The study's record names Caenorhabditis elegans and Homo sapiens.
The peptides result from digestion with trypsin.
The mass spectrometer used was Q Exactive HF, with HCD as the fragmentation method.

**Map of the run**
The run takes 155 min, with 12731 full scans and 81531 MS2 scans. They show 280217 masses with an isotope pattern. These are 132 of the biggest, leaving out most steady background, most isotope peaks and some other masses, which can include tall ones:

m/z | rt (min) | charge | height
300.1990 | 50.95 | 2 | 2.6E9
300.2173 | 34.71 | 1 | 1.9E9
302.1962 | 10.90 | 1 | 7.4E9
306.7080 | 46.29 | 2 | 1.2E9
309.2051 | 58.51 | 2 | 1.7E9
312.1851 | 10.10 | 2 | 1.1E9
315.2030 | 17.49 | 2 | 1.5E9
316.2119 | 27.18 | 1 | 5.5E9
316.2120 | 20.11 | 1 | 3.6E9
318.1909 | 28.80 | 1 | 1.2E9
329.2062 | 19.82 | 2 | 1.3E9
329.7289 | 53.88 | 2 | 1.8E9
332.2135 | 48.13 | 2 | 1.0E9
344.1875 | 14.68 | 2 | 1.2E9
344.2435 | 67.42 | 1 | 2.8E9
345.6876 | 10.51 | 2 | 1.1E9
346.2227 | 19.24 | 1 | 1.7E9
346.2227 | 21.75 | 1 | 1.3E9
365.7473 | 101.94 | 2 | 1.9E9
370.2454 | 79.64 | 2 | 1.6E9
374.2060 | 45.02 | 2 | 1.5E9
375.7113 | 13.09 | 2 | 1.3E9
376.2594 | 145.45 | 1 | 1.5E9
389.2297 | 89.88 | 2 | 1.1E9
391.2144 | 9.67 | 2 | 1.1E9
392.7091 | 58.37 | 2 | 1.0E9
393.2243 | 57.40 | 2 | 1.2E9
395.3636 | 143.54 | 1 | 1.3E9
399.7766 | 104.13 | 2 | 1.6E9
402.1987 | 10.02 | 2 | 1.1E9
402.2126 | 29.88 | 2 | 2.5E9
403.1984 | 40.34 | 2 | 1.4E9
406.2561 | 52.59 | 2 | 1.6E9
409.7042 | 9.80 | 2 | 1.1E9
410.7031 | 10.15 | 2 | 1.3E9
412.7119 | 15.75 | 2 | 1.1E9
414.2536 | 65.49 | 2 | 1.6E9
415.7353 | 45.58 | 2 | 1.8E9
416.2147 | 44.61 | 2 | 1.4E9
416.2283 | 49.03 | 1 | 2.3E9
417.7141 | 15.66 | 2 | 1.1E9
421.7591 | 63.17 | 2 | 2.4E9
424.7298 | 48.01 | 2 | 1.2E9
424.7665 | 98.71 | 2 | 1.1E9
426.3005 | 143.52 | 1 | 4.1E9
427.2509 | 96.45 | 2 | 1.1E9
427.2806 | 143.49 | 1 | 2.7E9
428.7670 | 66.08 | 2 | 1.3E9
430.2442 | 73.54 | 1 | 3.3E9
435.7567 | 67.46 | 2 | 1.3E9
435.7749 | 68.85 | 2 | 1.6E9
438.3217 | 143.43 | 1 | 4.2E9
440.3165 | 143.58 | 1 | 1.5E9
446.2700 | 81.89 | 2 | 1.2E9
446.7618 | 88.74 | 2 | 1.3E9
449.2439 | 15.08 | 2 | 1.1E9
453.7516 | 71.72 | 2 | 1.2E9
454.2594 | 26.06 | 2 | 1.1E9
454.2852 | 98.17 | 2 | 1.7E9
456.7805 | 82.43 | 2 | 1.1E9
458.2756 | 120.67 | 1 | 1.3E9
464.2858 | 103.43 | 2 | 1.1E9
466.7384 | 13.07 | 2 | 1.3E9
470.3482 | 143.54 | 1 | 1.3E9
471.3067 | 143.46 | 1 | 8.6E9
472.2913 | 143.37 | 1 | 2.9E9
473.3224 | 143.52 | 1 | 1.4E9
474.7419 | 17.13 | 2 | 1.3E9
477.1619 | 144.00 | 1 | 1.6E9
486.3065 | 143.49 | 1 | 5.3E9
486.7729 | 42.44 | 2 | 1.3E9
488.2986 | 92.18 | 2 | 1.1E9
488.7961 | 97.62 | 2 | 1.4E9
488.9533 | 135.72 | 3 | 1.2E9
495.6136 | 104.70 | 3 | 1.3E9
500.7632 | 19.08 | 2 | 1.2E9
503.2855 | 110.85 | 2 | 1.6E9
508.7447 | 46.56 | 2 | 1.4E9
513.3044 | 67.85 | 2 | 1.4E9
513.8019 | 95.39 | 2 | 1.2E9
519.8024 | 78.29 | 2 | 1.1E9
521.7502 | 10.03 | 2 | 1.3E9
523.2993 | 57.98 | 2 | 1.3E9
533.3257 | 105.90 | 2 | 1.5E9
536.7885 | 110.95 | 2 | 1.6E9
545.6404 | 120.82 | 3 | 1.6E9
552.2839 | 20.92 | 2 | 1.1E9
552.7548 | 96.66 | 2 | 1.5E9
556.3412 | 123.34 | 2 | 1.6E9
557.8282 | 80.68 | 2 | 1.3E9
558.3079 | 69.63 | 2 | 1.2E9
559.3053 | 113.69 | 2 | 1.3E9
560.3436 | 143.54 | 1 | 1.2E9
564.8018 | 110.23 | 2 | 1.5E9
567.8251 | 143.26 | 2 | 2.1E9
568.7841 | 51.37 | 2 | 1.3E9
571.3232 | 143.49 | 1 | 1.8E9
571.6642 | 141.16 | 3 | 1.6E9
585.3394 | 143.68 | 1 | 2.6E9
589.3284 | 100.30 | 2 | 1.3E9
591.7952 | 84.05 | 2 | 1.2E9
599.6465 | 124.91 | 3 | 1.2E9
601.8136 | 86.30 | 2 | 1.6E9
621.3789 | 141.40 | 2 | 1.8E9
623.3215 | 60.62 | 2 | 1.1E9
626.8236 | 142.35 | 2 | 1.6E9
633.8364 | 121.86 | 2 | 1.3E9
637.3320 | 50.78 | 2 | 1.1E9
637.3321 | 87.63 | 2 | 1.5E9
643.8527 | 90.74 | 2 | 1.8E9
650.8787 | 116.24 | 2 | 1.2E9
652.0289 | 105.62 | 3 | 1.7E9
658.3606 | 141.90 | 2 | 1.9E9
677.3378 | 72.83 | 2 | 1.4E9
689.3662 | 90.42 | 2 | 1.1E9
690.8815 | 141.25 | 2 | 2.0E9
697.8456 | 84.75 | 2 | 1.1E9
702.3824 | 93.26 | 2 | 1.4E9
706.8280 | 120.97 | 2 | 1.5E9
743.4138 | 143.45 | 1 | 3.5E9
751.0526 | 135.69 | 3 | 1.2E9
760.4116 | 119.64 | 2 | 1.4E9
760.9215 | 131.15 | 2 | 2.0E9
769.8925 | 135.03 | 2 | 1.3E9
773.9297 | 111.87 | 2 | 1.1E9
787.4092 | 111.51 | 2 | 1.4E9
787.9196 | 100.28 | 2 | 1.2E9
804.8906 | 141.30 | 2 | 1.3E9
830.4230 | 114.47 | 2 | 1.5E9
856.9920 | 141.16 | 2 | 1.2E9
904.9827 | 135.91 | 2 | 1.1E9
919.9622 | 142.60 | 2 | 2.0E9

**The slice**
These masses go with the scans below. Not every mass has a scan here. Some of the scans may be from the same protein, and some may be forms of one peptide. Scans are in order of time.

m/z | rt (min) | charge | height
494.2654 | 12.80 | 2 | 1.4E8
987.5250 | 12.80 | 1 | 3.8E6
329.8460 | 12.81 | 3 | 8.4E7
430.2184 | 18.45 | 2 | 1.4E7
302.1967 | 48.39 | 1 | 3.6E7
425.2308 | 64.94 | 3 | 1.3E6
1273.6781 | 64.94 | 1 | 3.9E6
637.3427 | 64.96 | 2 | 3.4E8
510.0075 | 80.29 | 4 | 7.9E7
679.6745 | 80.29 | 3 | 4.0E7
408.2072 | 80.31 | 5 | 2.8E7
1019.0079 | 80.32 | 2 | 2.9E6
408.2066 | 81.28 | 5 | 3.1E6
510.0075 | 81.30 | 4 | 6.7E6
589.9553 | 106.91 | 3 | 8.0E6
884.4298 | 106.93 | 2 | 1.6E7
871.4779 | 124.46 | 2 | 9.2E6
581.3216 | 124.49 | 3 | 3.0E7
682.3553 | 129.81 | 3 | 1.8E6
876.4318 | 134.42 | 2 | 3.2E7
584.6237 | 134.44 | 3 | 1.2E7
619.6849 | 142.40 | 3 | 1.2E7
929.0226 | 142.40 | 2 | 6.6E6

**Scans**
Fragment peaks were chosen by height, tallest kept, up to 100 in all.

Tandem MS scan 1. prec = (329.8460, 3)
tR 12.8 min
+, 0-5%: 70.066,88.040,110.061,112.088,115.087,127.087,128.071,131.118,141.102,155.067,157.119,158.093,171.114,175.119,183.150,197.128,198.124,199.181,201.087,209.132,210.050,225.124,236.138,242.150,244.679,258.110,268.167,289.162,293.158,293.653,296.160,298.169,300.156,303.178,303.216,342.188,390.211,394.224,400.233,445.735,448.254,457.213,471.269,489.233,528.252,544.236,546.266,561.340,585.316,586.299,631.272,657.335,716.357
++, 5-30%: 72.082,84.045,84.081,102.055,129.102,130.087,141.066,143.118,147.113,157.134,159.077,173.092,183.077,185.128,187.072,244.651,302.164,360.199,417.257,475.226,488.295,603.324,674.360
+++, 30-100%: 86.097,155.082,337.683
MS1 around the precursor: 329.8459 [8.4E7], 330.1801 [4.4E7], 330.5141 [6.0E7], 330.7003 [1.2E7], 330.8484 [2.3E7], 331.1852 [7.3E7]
Interpretation: EALADANRK
Match confidence: 0.99
Lower-ranked matches: none
Assigned peaks:
* 84.045 = immonium E-H2O
* 84.081 = immonium K-NH3
* 86.097 = immonium L/I
* 88.040 = immonium D
* 102.055 = a1
* 112.088 = immonium R-NH3
* 129.102 = y1-H2O
* 130.087 = y1-NH3
* 147.113 = y1
* 157.134 = int AL-CO
* 159.077 = int AD-CO
* 173.092 = a2
* 183.077 = b2-H2O
* 185.128 = int AL
* 187.072 = int AD
* 201.087 = b2
* 209.132 = y3 2+
* 236.138 = y4-NH3 2+
* 244.651 = y4 2+
* 258.110 = int ADA
* 293.158 = y5-H2O 2+
* 293.653 = y5-NH3 2+
* 296.160 = b3-H2O
* 300.156 = int LAD
* 302.164 = y5 2+
* 303.216 = y2
* 337.683 = y6 2+
* 342.188 = int ANR
* 394.224 = y7 2+
* 400.233 = y3-NH3
* 417.257 = y3
* 457.213 = int DANR
* 471.269 = y4-NH3
* 488.295 = y4
* 585.316 = y5-H2O
* 586.299 = y5-NH3
* 603.324 = y5
* 657.335 = y6-NH3
* 674.360 = y6

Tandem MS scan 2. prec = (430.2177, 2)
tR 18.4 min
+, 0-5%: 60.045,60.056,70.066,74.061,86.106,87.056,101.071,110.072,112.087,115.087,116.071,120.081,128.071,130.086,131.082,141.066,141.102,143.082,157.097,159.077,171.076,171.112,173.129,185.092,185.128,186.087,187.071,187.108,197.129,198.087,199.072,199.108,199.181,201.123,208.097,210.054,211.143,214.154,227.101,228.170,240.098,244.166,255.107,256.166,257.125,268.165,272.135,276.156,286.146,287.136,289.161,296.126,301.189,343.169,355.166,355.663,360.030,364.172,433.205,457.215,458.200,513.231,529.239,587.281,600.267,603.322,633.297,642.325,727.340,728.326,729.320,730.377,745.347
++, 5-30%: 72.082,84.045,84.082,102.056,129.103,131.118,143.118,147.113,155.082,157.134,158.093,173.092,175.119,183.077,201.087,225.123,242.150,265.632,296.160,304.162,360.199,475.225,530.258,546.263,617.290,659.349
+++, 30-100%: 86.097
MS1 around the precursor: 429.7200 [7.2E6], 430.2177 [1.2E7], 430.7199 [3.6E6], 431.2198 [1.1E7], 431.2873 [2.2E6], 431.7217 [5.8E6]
Against scan 1, the neutral mass is about 128.10 Da lighter. Recurring here: that scan's b2. Moved by the same mass: scan 1's y2 to 175.119 (y1 here), y3 to 289.161 (y2 here), y4 to 360.199 (y3 here), y5 to 475.225 (y4 here), y6 to 546.263 (y5 here).
Interpretation: EALADANR
Match confidence: 0.99
Lower-ranked matches: none
Assigned peaks:
* 84.045 = immonium E-H2O
* 86.097 = immonium L/I
* 87.056 = immonium N
* 102.056 = a1
* 112.087 = immonium R-NH3
* 157.134 = int AL-CO
* 158.093 = y1-NH3
* 159.077 = int AD-CO
* 173.092 = a2
* 175.119 = y1
* 183.077 = b2-H2O
* 185.128 = int AL
* 186.087 = int AN
* 187.071 = int AD
* 201.087 = b2
* 256.166 = int ALA
* 272.135 = y2-NH3
* 289.161 = y2
* 296.160 = b3-H2O
* 343.169 = y3-NH3
* 360.199 = y3
* 457.215 = y4-H2O
* 458.200 = y4-NH3
* 475.225 = y4
* 529.239 = y5-NH3
* 546.263 = y5
* 642.325 = y6-NH3
* 659.349 = y6
* 730.377 = y7

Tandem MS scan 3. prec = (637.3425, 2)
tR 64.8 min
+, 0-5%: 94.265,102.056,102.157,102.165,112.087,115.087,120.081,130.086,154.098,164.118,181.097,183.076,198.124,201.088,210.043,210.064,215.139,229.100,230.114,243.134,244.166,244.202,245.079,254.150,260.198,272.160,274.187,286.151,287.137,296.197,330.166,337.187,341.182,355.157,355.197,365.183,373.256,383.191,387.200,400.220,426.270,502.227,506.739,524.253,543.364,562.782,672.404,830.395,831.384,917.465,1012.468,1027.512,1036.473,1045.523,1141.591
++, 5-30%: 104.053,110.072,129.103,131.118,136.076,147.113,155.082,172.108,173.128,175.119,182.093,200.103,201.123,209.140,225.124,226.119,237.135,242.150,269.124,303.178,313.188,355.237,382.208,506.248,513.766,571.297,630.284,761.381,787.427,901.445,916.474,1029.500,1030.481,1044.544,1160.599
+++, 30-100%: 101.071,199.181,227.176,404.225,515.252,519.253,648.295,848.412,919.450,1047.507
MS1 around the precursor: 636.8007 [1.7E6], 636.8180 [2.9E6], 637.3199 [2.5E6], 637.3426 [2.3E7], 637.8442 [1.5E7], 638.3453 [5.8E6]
Interpretation: ILQASLEDTQR
Match confidence: 0.99
Lower-ranked matches: none
Assigned peaks:
* 101.071 = immonium Q
* 102.056 = immonium E
* 112.087 = immonium R-NH3
* 172.108 = int QA-CO
* 173.128 = int SL-CO
* 175.119 = y1
* 199.181 = a2
* 200.103 = int QA
* 201.123 = int SL
* 215.139 = int LE-CO
* 225.124 = int LE-H2O
* 227.176 = b2
* 230.114 = int TQ
* 242.150 = int LQ
* 243.134 = int LE
* 245.079 = int ED
* 254.150 = int ASL-H2O
* 269.124 = int QAS-H2O
* 272.160 = int ASL
* 286.151 = y2-NH3
* 287.137 = int QAS
* 303.178 = y2
* 313.188 = int LQA
* 330.166 = int SLE
* 355.237 = b3
* 387.200 = y3-NH3
* 400.220 = int LQAS
* 404.225 = y3
* 426.270 = b4
* 502.227 = y4-NH3
* 515.252 = y9-H2O 2+
* 519.253 = y4
* 524.253 = y9 2+
* 630.284 = y5-H2O
* 648.295 = y5
* 761.381 = y6
* 830.395 = y7-H2O
* 831.384 = y7-NH3
* 848.412 = y7
* 901.445 = y8-H2O
* 919.450 = y8
* 1029.500 = y9-H2O
* 1030.481 = y9-NH3
* 1047.507 = y9
* 1160.599 = y10

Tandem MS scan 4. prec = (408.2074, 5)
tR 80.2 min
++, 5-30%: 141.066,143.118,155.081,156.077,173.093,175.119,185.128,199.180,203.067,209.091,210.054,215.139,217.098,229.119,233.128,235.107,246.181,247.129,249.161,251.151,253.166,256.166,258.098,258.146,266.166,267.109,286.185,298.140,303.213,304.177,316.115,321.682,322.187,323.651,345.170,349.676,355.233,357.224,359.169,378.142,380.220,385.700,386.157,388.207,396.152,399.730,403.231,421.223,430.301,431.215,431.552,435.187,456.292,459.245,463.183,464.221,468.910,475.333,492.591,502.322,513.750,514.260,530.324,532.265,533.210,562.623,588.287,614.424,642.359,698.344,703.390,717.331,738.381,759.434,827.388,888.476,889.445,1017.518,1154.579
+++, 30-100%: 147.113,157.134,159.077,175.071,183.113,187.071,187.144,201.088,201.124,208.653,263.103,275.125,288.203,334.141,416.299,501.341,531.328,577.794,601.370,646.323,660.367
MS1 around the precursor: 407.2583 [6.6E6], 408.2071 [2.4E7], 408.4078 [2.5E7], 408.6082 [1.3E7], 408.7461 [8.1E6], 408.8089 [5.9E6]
Interpretation: FDAEVALHHEEVEDLRK
Match confidence: 0.99
Lower-ranked matches: none
Assigned peaks:
* 147.113 = y1
* 208.653 = y3 2+
* 235.107 = a2
* 263.103 = b2
* 266.166 = y4 2+
* 286.185 = y2-NH3
* 303.213 = y2
* 316.115 = int DAE
* 321.682 = y5-H2O 2+
* 322.187 = int ALH
* 334.141 = b3
* 378.142 = int HEE-H2O
* 380.220 = y6 2+
* 388.207 = int LHH
* 396.152 = int HEE
* 416.299 = y3
* 431.215 = y10 3+
* 431.552 = y10 3+ iso1
* 435.187 = a4
* 459.245 = int ALHH
* 463.183 = b4
* 468.910 = y11 3+
* 492.591 = y12 3+
* 514.260 = int EDLR
* 531.328 = y4
* 533.210 = int HHEE
* 577.794 = y9 2+
* 642.359 = y5-H2O
* 646.323 = y10 2+
* 660.367 = y5
* 738.381 = y12 2+
* 759.434 = y6
* 888.476 = y7
* 1017.518 = y8
* 1154.579 = y9

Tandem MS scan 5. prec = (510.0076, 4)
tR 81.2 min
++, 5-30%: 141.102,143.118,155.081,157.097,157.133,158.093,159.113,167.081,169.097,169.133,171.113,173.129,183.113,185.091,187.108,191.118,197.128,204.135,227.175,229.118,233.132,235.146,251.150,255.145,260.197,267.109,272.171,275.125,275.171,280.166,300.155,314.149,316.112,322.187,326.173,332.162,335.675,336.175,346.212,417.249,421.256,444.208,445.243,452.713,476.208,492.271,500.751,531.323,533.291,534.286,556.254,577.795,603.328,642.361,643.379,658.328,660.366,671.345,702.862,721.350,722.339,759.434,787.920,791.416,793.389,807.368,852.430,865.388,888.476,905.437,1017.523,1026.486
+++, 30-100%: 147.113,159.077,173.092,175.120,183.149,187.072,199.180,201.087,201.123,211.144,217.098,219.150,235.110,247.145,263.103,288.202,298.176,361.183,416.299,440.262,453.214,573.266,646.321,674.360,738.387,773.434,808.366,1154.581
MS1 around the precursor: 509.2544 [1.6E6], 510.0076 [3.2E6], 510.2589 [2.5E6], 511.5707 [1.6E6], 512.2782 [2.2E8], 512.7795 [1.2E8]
Same neutral mass as scan 4, in a different charge state. The peaks in common include scan 4's y5, y6, y7, y8, y9, y9 2+, y10 2+ and y12 2+.
Interpretation: FDAEVALHHEEVEDLRK
Match confidence: 0.99
Lower-ranked matches: none
Assigned peaks:
* 147.113 = y1
* 235.110 = a2
* 263.103 = b2
* 416.299 = y3
* 500.751 = y8-NH3 2+
* 531.323 = y4
* 577.795 = y9 2+
* 642.361 = y5-H2O
* 646.321 = y10 2+
* 660.366 = y5
* 702.862 = y11 2+
* 738.387 = y12 2+
* 759.434 = y6
* 787.920 = y13 2+
* 852.430 = y14 2+
* 888.476 = y7
* 1017.523 = y8
* 1154.581 = y9

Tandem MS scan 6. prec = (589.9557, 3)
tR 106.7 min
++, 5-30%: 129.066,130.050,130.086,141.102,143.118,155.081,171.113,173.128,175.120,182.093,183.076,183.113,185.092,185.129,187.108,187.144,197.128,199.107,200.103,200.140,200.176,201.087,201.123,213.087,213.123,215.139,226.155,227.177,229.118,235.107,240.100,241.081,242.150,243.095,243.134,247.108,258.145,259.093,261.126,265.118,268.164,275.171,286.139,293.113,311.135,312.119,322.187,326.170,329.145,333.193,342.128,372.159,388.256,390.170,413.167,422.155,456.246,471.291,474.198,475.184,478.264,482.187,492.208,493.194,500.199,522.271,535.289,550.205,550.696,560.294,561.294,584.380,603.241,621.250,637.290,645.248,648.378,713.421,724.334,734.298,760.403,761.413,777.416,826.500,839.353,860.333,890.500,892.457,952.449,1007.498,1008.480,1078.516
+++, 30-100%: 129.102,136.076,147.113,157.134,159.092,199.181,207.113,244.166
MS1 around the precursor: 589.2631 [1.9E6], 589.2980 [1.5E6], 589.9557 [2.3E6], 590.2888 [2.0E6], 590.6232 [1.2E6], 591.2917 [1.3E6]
Interpretation: QAEYEEQIEIM[+15.9949]LQK
Match confidence: 0.99
Lower-ranked matches: none
Assigned peaks:
* 129.102 = y1-H2O
* 130.086 = y1-NH3
* 136.076 = immonium Y
* 147.113 = y1
* 182.093 = b2-H2O
* 183.076 = b2-NH3
* 200.103 = b2
* 258.145 = y2-NH3
* 275.171 = y2
* 311.135 = b3-H2O
* 312.119 = b3-NH3
* 329.145 = b3
* 372.159 = int EIM[+15.9949]-H2O
* 388.256 = y3
* 390.170 = int EIM[+15.9949]
* 422.155 = int EYE
* 471.291 = y4-CH4SO
* 474.198 = b4-H2O
* 475.184 = b4-NH3
* 492.208 = b4
* 493.194 = int AEYE
* 535.289 = y4
* 584.380 = y5-CH4SO
* 603.241 = b5-H2O
* 621.250 = b5
* 648.378 = y5
* 713.421 = y6-CH4SO
* 777.416 = y6
* 826.500 = y7-CH4SO
* 860.333 = b7-H2O
* 890.500 = y7

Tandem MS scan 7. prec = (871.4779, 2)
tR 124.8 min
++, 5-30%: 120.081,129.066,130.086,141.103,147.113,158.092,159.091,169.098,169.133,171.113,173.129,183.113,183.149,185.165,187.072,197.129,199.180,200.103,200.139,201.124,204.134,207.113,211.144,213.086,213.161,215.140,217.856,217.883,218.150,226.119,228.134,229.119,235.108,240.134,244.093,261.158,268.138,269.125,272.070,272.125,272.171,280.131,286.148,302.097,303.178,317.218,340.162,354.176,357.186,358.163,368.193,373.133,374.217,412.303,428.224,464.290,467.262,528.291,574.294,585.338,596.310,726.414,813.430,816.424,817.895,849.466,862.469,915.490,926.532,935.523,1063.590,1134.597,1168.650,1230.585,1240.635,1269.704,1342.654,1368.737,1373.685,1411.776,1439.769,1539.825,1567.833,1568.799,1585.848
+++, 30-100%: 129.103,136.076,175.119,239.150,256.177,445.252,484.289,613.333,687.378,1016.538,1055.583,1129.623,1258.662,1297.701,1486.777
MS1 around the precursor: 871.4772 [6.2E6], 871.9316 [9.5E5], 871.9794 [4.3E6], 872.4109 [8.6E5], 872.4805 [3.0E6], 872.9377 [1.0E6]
Interpretation: VRIDEITVELEAAQR
Match confidence: 0.99
Lower-ranked matches: none
Assigned peaks:
* 158.092 = y1-NH3
* 173.129 = int TV-CO
* 175.119 = y1
* 183.113 = int TV-H2O
* 197.129 = int IT-H2O
* 200.103 = int AQ
* 201.124 = int TV
* 215.140 = int IT
* 229.119 = int ID
* 239.150 = b2-NH3
* 256.177 = b2
* 272.125 = int EAA
* 286.148 = y2-NH3
* 303.178 = y2
* 357.186 = y3-NH3
* 358.163 = int IDE
* 374.217 = y3
* 428.224 = y4-NH3
* 445.252 = y4
* 467.262 = b4-NH3
* 484.289 = b4
* 528.291 = b9 2+
* 574.294 = y5
* 585.338 = a5
* 596.310 = b5-NH3
* 613.333 = b5
* 687.378 = y6
* 726.414 = b6
* 813.430 = y14-NH3 2+
* 816.424 = y7
* 862.469 = p-H2O 2+
* 915.490 = y8
* 926.532 = b8
* 1016.538 = y9
* 1055.583 = b9
* 1129.623 = y10
* 1168.650 = b10
* 1258.662 = y11
* 1269.704 = a11
* 1297.701 = b11
* 1368.737 = b12
* 1373.685 = y12
* 1411.776 = a13
* 1439.769 = b13
* 1486.777 = y13
* 1567.833 = b14

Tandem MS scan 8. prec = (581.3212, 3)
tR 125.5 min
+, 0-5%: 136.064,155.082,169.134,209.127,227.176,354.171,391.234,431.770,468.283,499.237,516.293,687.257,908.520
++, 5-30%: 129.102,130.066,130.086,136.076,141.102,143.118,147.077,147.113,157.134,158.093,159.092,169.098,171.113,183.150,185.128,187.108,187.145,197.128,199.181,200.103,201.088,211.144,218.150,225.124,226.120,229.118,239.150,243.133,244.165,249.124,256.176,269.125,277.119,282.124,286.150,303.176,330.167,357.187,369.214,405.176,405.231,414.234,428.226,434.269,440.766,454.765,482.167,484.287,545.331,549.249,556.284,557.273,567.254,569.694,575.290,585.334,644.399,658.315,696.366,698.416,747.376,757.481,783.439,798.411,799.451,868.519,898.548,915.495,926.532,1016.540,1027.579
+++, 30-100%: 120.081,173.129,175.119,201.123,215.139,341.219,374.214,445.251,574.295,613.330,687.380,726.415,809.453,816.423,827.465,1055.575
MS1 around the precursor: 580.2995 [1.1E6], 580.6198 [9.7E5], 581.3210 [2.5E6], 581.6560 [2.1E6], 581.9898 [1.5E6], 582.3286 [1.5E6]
The same neutral mass as scan 7, in a different charge state. Recurring here: scan 7's y2, y3, y4, y5, y6, y7, y8 and y9.
Interpretation: VRIDEITVELEAAQR
Match confidence: 0.99
Lower-ranked matches: none
Assigned peaks:
* 120.081 = b2-NH3 2+
* 158.093 = y1-NH3
* 173.129 = int TV-CO
* 175.119 = y1
* 187.145 = int IT-CO
* 197.128 = int IT-H2O
* 200.103 = int AQ
* 201.088 = int EA
* 201.123 = int TV
* 215.139 = int IT
* 225.124 = int EI-H2O
* 229.118 = int ID
* 239.150 = b2-NH3
* 243.133 = int EI
* 256.176 = b2
* 286.150 = y2-NH3
* 303.176 = y2
* 330.167 = int TVE
* 357.187 = y3-NH3
* 374.214 = y3
* 405.231 = b7-H2O 2+
* 414.234 = b7 2+
* 428.226 = y4-NH3
* 445.251 = y4
* 454.765 = b8-H2O 2+
* 484.287 = b4
* 556.284 = y5-H2O
* 557.273 = y5-NH3
* 574.295 = y5
* 585.334 = a5
* 613.330 = b5
* 687.380 = y6
* 698.416 = a6
* 726.415 = b6
* 798.411 = y7-H2O
* 809.453 = b7-H2O
* 816.423 = y7
* 827.465 = b7
* 908.520 = b8-H2O
* 915.495 = y8
* 926.532 = b8
* 1016.540 = y9
* 1027.579 = a9
* 1055.575 = b9

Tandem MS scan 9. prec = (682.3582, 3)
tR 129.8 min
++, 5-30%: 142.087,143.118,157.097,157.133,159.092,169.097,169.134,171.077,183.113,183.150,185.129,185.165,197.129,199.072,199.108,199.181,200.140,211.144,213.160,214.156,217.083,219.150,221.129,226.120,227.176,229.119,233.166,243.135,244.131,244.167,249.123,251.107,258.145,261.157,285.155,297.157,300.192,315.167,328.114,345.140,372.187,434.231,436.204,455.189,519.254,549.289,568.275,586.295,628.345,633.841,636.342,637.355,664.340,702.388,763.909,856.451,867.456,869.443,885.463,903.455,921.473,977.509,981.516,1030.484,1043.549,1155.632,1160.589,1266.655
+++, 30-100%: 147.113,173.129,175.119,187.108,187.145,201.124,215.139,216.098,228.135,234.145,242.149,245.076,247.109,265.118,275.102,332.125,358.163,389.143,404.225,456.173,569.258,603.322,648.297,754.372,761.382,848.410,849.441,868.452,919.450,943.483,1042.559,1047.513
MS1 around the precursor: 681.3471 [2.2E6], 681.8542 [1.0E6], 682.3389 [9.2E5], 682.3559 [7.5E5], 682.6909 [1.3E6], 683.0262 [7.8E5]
Compared with scan 3, the neutral mass is about 771.38 Da heavier. Shared peaks include that scan's y3, y4, y5, y6, y7, y8, y9 and y10.
Interpretation: QSEQLK[+58.0055]ILQASLEDTQR
Match confidence: 0.75
Lower-ranked matches: something unlisted - 0.25
Assigned peaks:
* 175.119 = y1
* 199.072 = b2-NH3
* 216.098 = b2
* 328.114 = b3-NH3
* 345.140 = b3
* 358.163 = int LED
* 372.187 = y6-H2O 2+
* 404.225 = y3
* 434.231 = b7-H2O 2+
* 455.189 = b4-H2O
* 456.173 = b4-NH3
* 519.254 = y4
* 568.275 = b5-H2O
* 569.258 = b5-NH3
* 628.345 = y11-H2O 2+
* 633.841 = b11-H2O 2+
* 648.297 = y5
* 754.372 = b6-H2O
* 761.382 = y6
* 763.909 = b13 2+
* 848.410 = y7
* 867.456 = b7-H2O
* 868.452 = b7-NH3
* 885.463 = b7
* 919.450 = y8
* 981.516 = b8-NH3
* 1030.484 = y9-NH3
* 1047.513 = y9
* 1160.589 = y10
* 1266.655 = b11-H2O

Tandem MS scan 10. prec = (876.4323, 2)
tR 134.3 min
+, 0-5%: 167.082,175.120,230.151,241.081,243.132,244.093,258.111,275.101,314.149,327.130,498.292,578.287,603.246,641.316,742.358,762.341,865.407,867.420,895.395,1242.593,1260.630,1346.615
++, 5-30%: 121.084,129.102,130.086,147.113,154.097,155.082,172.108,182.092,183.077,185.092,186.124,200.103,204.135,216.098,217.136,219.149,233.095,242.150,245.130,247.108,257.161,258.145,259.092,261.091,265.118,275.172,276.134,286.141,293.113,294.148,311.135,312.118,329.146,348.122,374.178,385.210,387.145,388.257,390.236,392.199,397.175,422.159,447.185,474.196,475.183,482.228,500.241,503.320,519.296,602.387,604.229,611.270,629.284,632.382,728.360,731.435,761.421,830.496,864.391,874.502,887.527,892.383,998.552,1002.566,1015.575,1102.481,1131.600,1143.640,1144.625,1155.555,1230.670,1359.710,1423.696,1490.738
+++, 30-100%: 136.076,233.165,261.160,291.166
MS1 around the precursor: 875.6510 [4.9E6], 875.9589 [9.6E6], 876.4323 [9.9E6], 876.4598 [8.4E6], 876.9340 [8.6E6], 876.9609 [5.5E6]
Compared with scan 6, the neutral mass is about 16.00 Da lighter. Recurring here: scan 6's b2, b3, y1, y2 and y3. Moved by the same mass: scan 6's y4 to 519.296, y5 to 632.382, y6 to 761.421, y7 to 874.502.
Interpretation: QAEYEEQIEIMLQK
Match confidence: 0.99
Lower-ranked matches: none
Assigned peaks:
* 129.102 = y1-H2O
* 130.086 = y1-NH3
* 136.076 = immonium Y
* 147.113 = y1
* 172.108 = a2
* 182.092 = b2-H2O
* 183.077 = b2-NH3
* 200.103 = b2
* 257.161 = y2-H2O
* 258.145 = y2-NH3
* 275.172 = y2
* 311.135 = b3-H2O
* 312.118 = b3-NH3
* 329.146 = b3
* 388.257 = y3
* 422.159 = int EYE
* 474.196 = b4-H2O
* 475.183 = b4-NH3
* 519.296 = y4
* 603.246 = b5-H2O
* 604.229 = b5-NH3
* 632.382 = y5
* 761.421 = y6
* 867.420 = p-H2O 2+
* 874.502 = y7
* 1002.566 = y8
* 1131.600 = y9
Probably co-isolated: FIMESGAQGVEVIVSGK/2 at m/z 875.96, with y2 204.135, b2 261.160, y3 291.166, y4 390.236, b3 392.199, y5 503.320, y6 602.387, y7 731.435, y8 830.496, b8 864.391, y10 1015.575, y12 1143.640, y13 1230.670, y14 1359.710

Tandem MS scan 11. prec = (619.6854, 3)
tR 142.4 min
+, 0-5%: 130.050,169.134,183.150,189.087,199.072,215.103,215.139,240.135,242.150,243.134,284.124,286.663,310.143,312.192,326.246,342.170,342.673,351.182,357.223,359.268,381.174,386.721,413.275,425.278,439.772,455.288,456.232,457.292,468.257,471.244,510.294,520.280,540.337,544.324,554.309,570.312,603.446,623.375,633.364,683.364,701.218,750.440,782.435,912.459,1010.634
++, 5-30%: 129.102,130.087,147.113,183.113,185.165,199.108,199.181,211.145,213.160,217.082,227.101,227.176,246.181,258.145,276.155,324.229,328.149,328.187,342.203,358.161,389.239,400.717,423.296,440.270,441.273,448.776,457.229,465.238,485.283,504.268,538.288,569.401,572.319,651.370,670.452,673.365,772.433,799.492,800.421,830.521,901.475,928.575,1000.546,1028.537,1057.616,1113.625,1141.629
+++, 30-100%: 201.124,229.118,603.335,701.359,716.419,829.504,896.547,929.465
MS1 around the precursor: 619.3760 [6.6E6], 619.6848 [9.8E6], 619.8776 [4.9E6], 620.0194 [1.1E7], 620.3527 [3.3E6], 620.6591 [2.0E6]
Interpretation: SRLQSEVEVLIVDLEK
Match confidence: 0.99
Lower-ranked matches: none
Assigned peaks:
* 129.102 = y1-H2O
* 130.087 = y1-NH3
* 147.113 = y1
* 185.165 = int VL-CO
* 189.087 = int SE-CO
* 199.072 = int SE-H2O
* 199.181 = int LI-CO
* 201.124 = int EV-CO
* 213.160 = int VL
* 215.103 = int VD
* 215.139 = int LE-CO
* 217.082 = int SE
* 227.176 = int LI
* 229.118 = int EV
* 242.150 = int LQ
* 243.134 = int LE
* 258.145 = y2-H2O
* 276.155 = y2
* 286.663 = b5 2+
* 326.246 = int VLI
* 328.187 = int VEV
* 342.203 = int EVL
* 342.673 = b6-NH3 2+
* 351.182 = b6 2+
* 357.223 = b3
* 358.161 = int EVE
* 389.239 = y3
* 400.717 = b7 2+
* 441.273 = int VEVL
* 455.288 = int EVLI
* 456.232 = b8-H2O 2+
* 457.229 = int EVEV
* 465.238 = b8 2+
* 468.257 = b4-NH3
* 485.283 = b4
* 504.268 = y4
* 544.324 = a5
* 554.309 = b5-H2O
* 572.319 = b5
* 603.335 = y5
* 673.365 = a6
* 701.359 = b6
* 716.419 = y6
* 772.433 = a7
* 782.435 = b14-H2O 2+
* 800.421 = b7
* 829.504 = y7
* 901.475 = a8
* 928.575 = y8
* 929.465 = b8
* 1000.546 = a9
* 1028.537 = b9
* 1057.616 = y9
* 1113.625 = a10
* 1141.629 = b10

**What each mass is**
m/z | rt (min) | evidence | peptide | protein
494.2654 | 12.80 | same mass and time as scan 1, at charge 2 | EALADANRK | unc-15
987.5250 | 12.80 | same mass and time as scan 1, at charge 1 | EALADANRK | unc-15
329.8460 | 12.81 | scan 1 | EALADANRK | unc-15
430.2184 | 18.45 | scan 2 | EALADANR | unc-15
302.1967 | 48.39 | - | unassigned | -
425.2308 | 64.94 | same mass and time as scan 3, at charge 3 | ILQASLEDTQR | unc-15
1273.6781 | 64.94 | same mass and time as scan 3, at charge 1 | ILQASLEDTQR | unc-15
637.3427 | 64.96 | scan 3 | ILQASLEDTQR | unc-15
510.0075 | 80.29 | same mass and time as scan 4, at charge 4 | FDAEVALHHEEVEDLRK | unc-15
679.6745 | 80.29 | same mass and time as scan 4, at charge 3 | FDAEVALHHEEVEDLRK | unc-15
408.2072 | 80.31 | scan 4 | FDAEVALHHEEVEDLRK | unc-15
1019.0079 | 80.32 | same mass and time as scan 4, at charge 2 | FDAEVALHHEEVEDLRK | unc-15
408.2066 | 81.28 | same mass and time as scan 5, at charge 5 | FDAEVALHHEEVEDLRK | unc-15
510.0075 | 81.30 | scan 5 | FDAEVALHHEEVEDLRK | unc-15
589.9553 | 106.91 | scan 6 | QAEYEEQIEIM[+15.9949]LQK | unc-15
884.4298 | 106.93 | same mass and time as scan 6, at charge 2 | QAEYEEQIEIM[+15.9949]LQK | unc-15
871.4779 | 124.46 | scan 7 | VRIDEITVELEAAQR | unc-15
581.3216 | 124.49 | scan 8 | VRIDEITVELEAAQR | unc-15
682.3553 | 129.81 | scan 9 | QSEQLK[+58.0055]ILQASLEDTQR (uncertain) | unc-15, if the peptide is right
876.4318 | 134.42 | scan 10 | QAEYEEQIEIMLQK | unc-15
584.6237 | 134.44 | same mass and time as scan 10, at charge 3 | QAEYEEQIEIMLQK | unc-15
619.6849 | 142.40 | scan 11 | SRLQSEVEVLIVDLEK | unc-15
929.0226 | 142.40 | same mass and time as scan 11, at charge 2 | SRLQSEVEVLIVDLEK | unc-15

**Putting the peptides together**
- Scans 1, 2, 3, 4, 5, 6, 7, 8, 10 and 11: 7 peptides of Paramyosin (unc-15, P10567). These scans cover residues 302-318, 324-337, 346-361, 385-399, 441-449 and 580-590 of its 872 residues. Scan 9 may belong here too.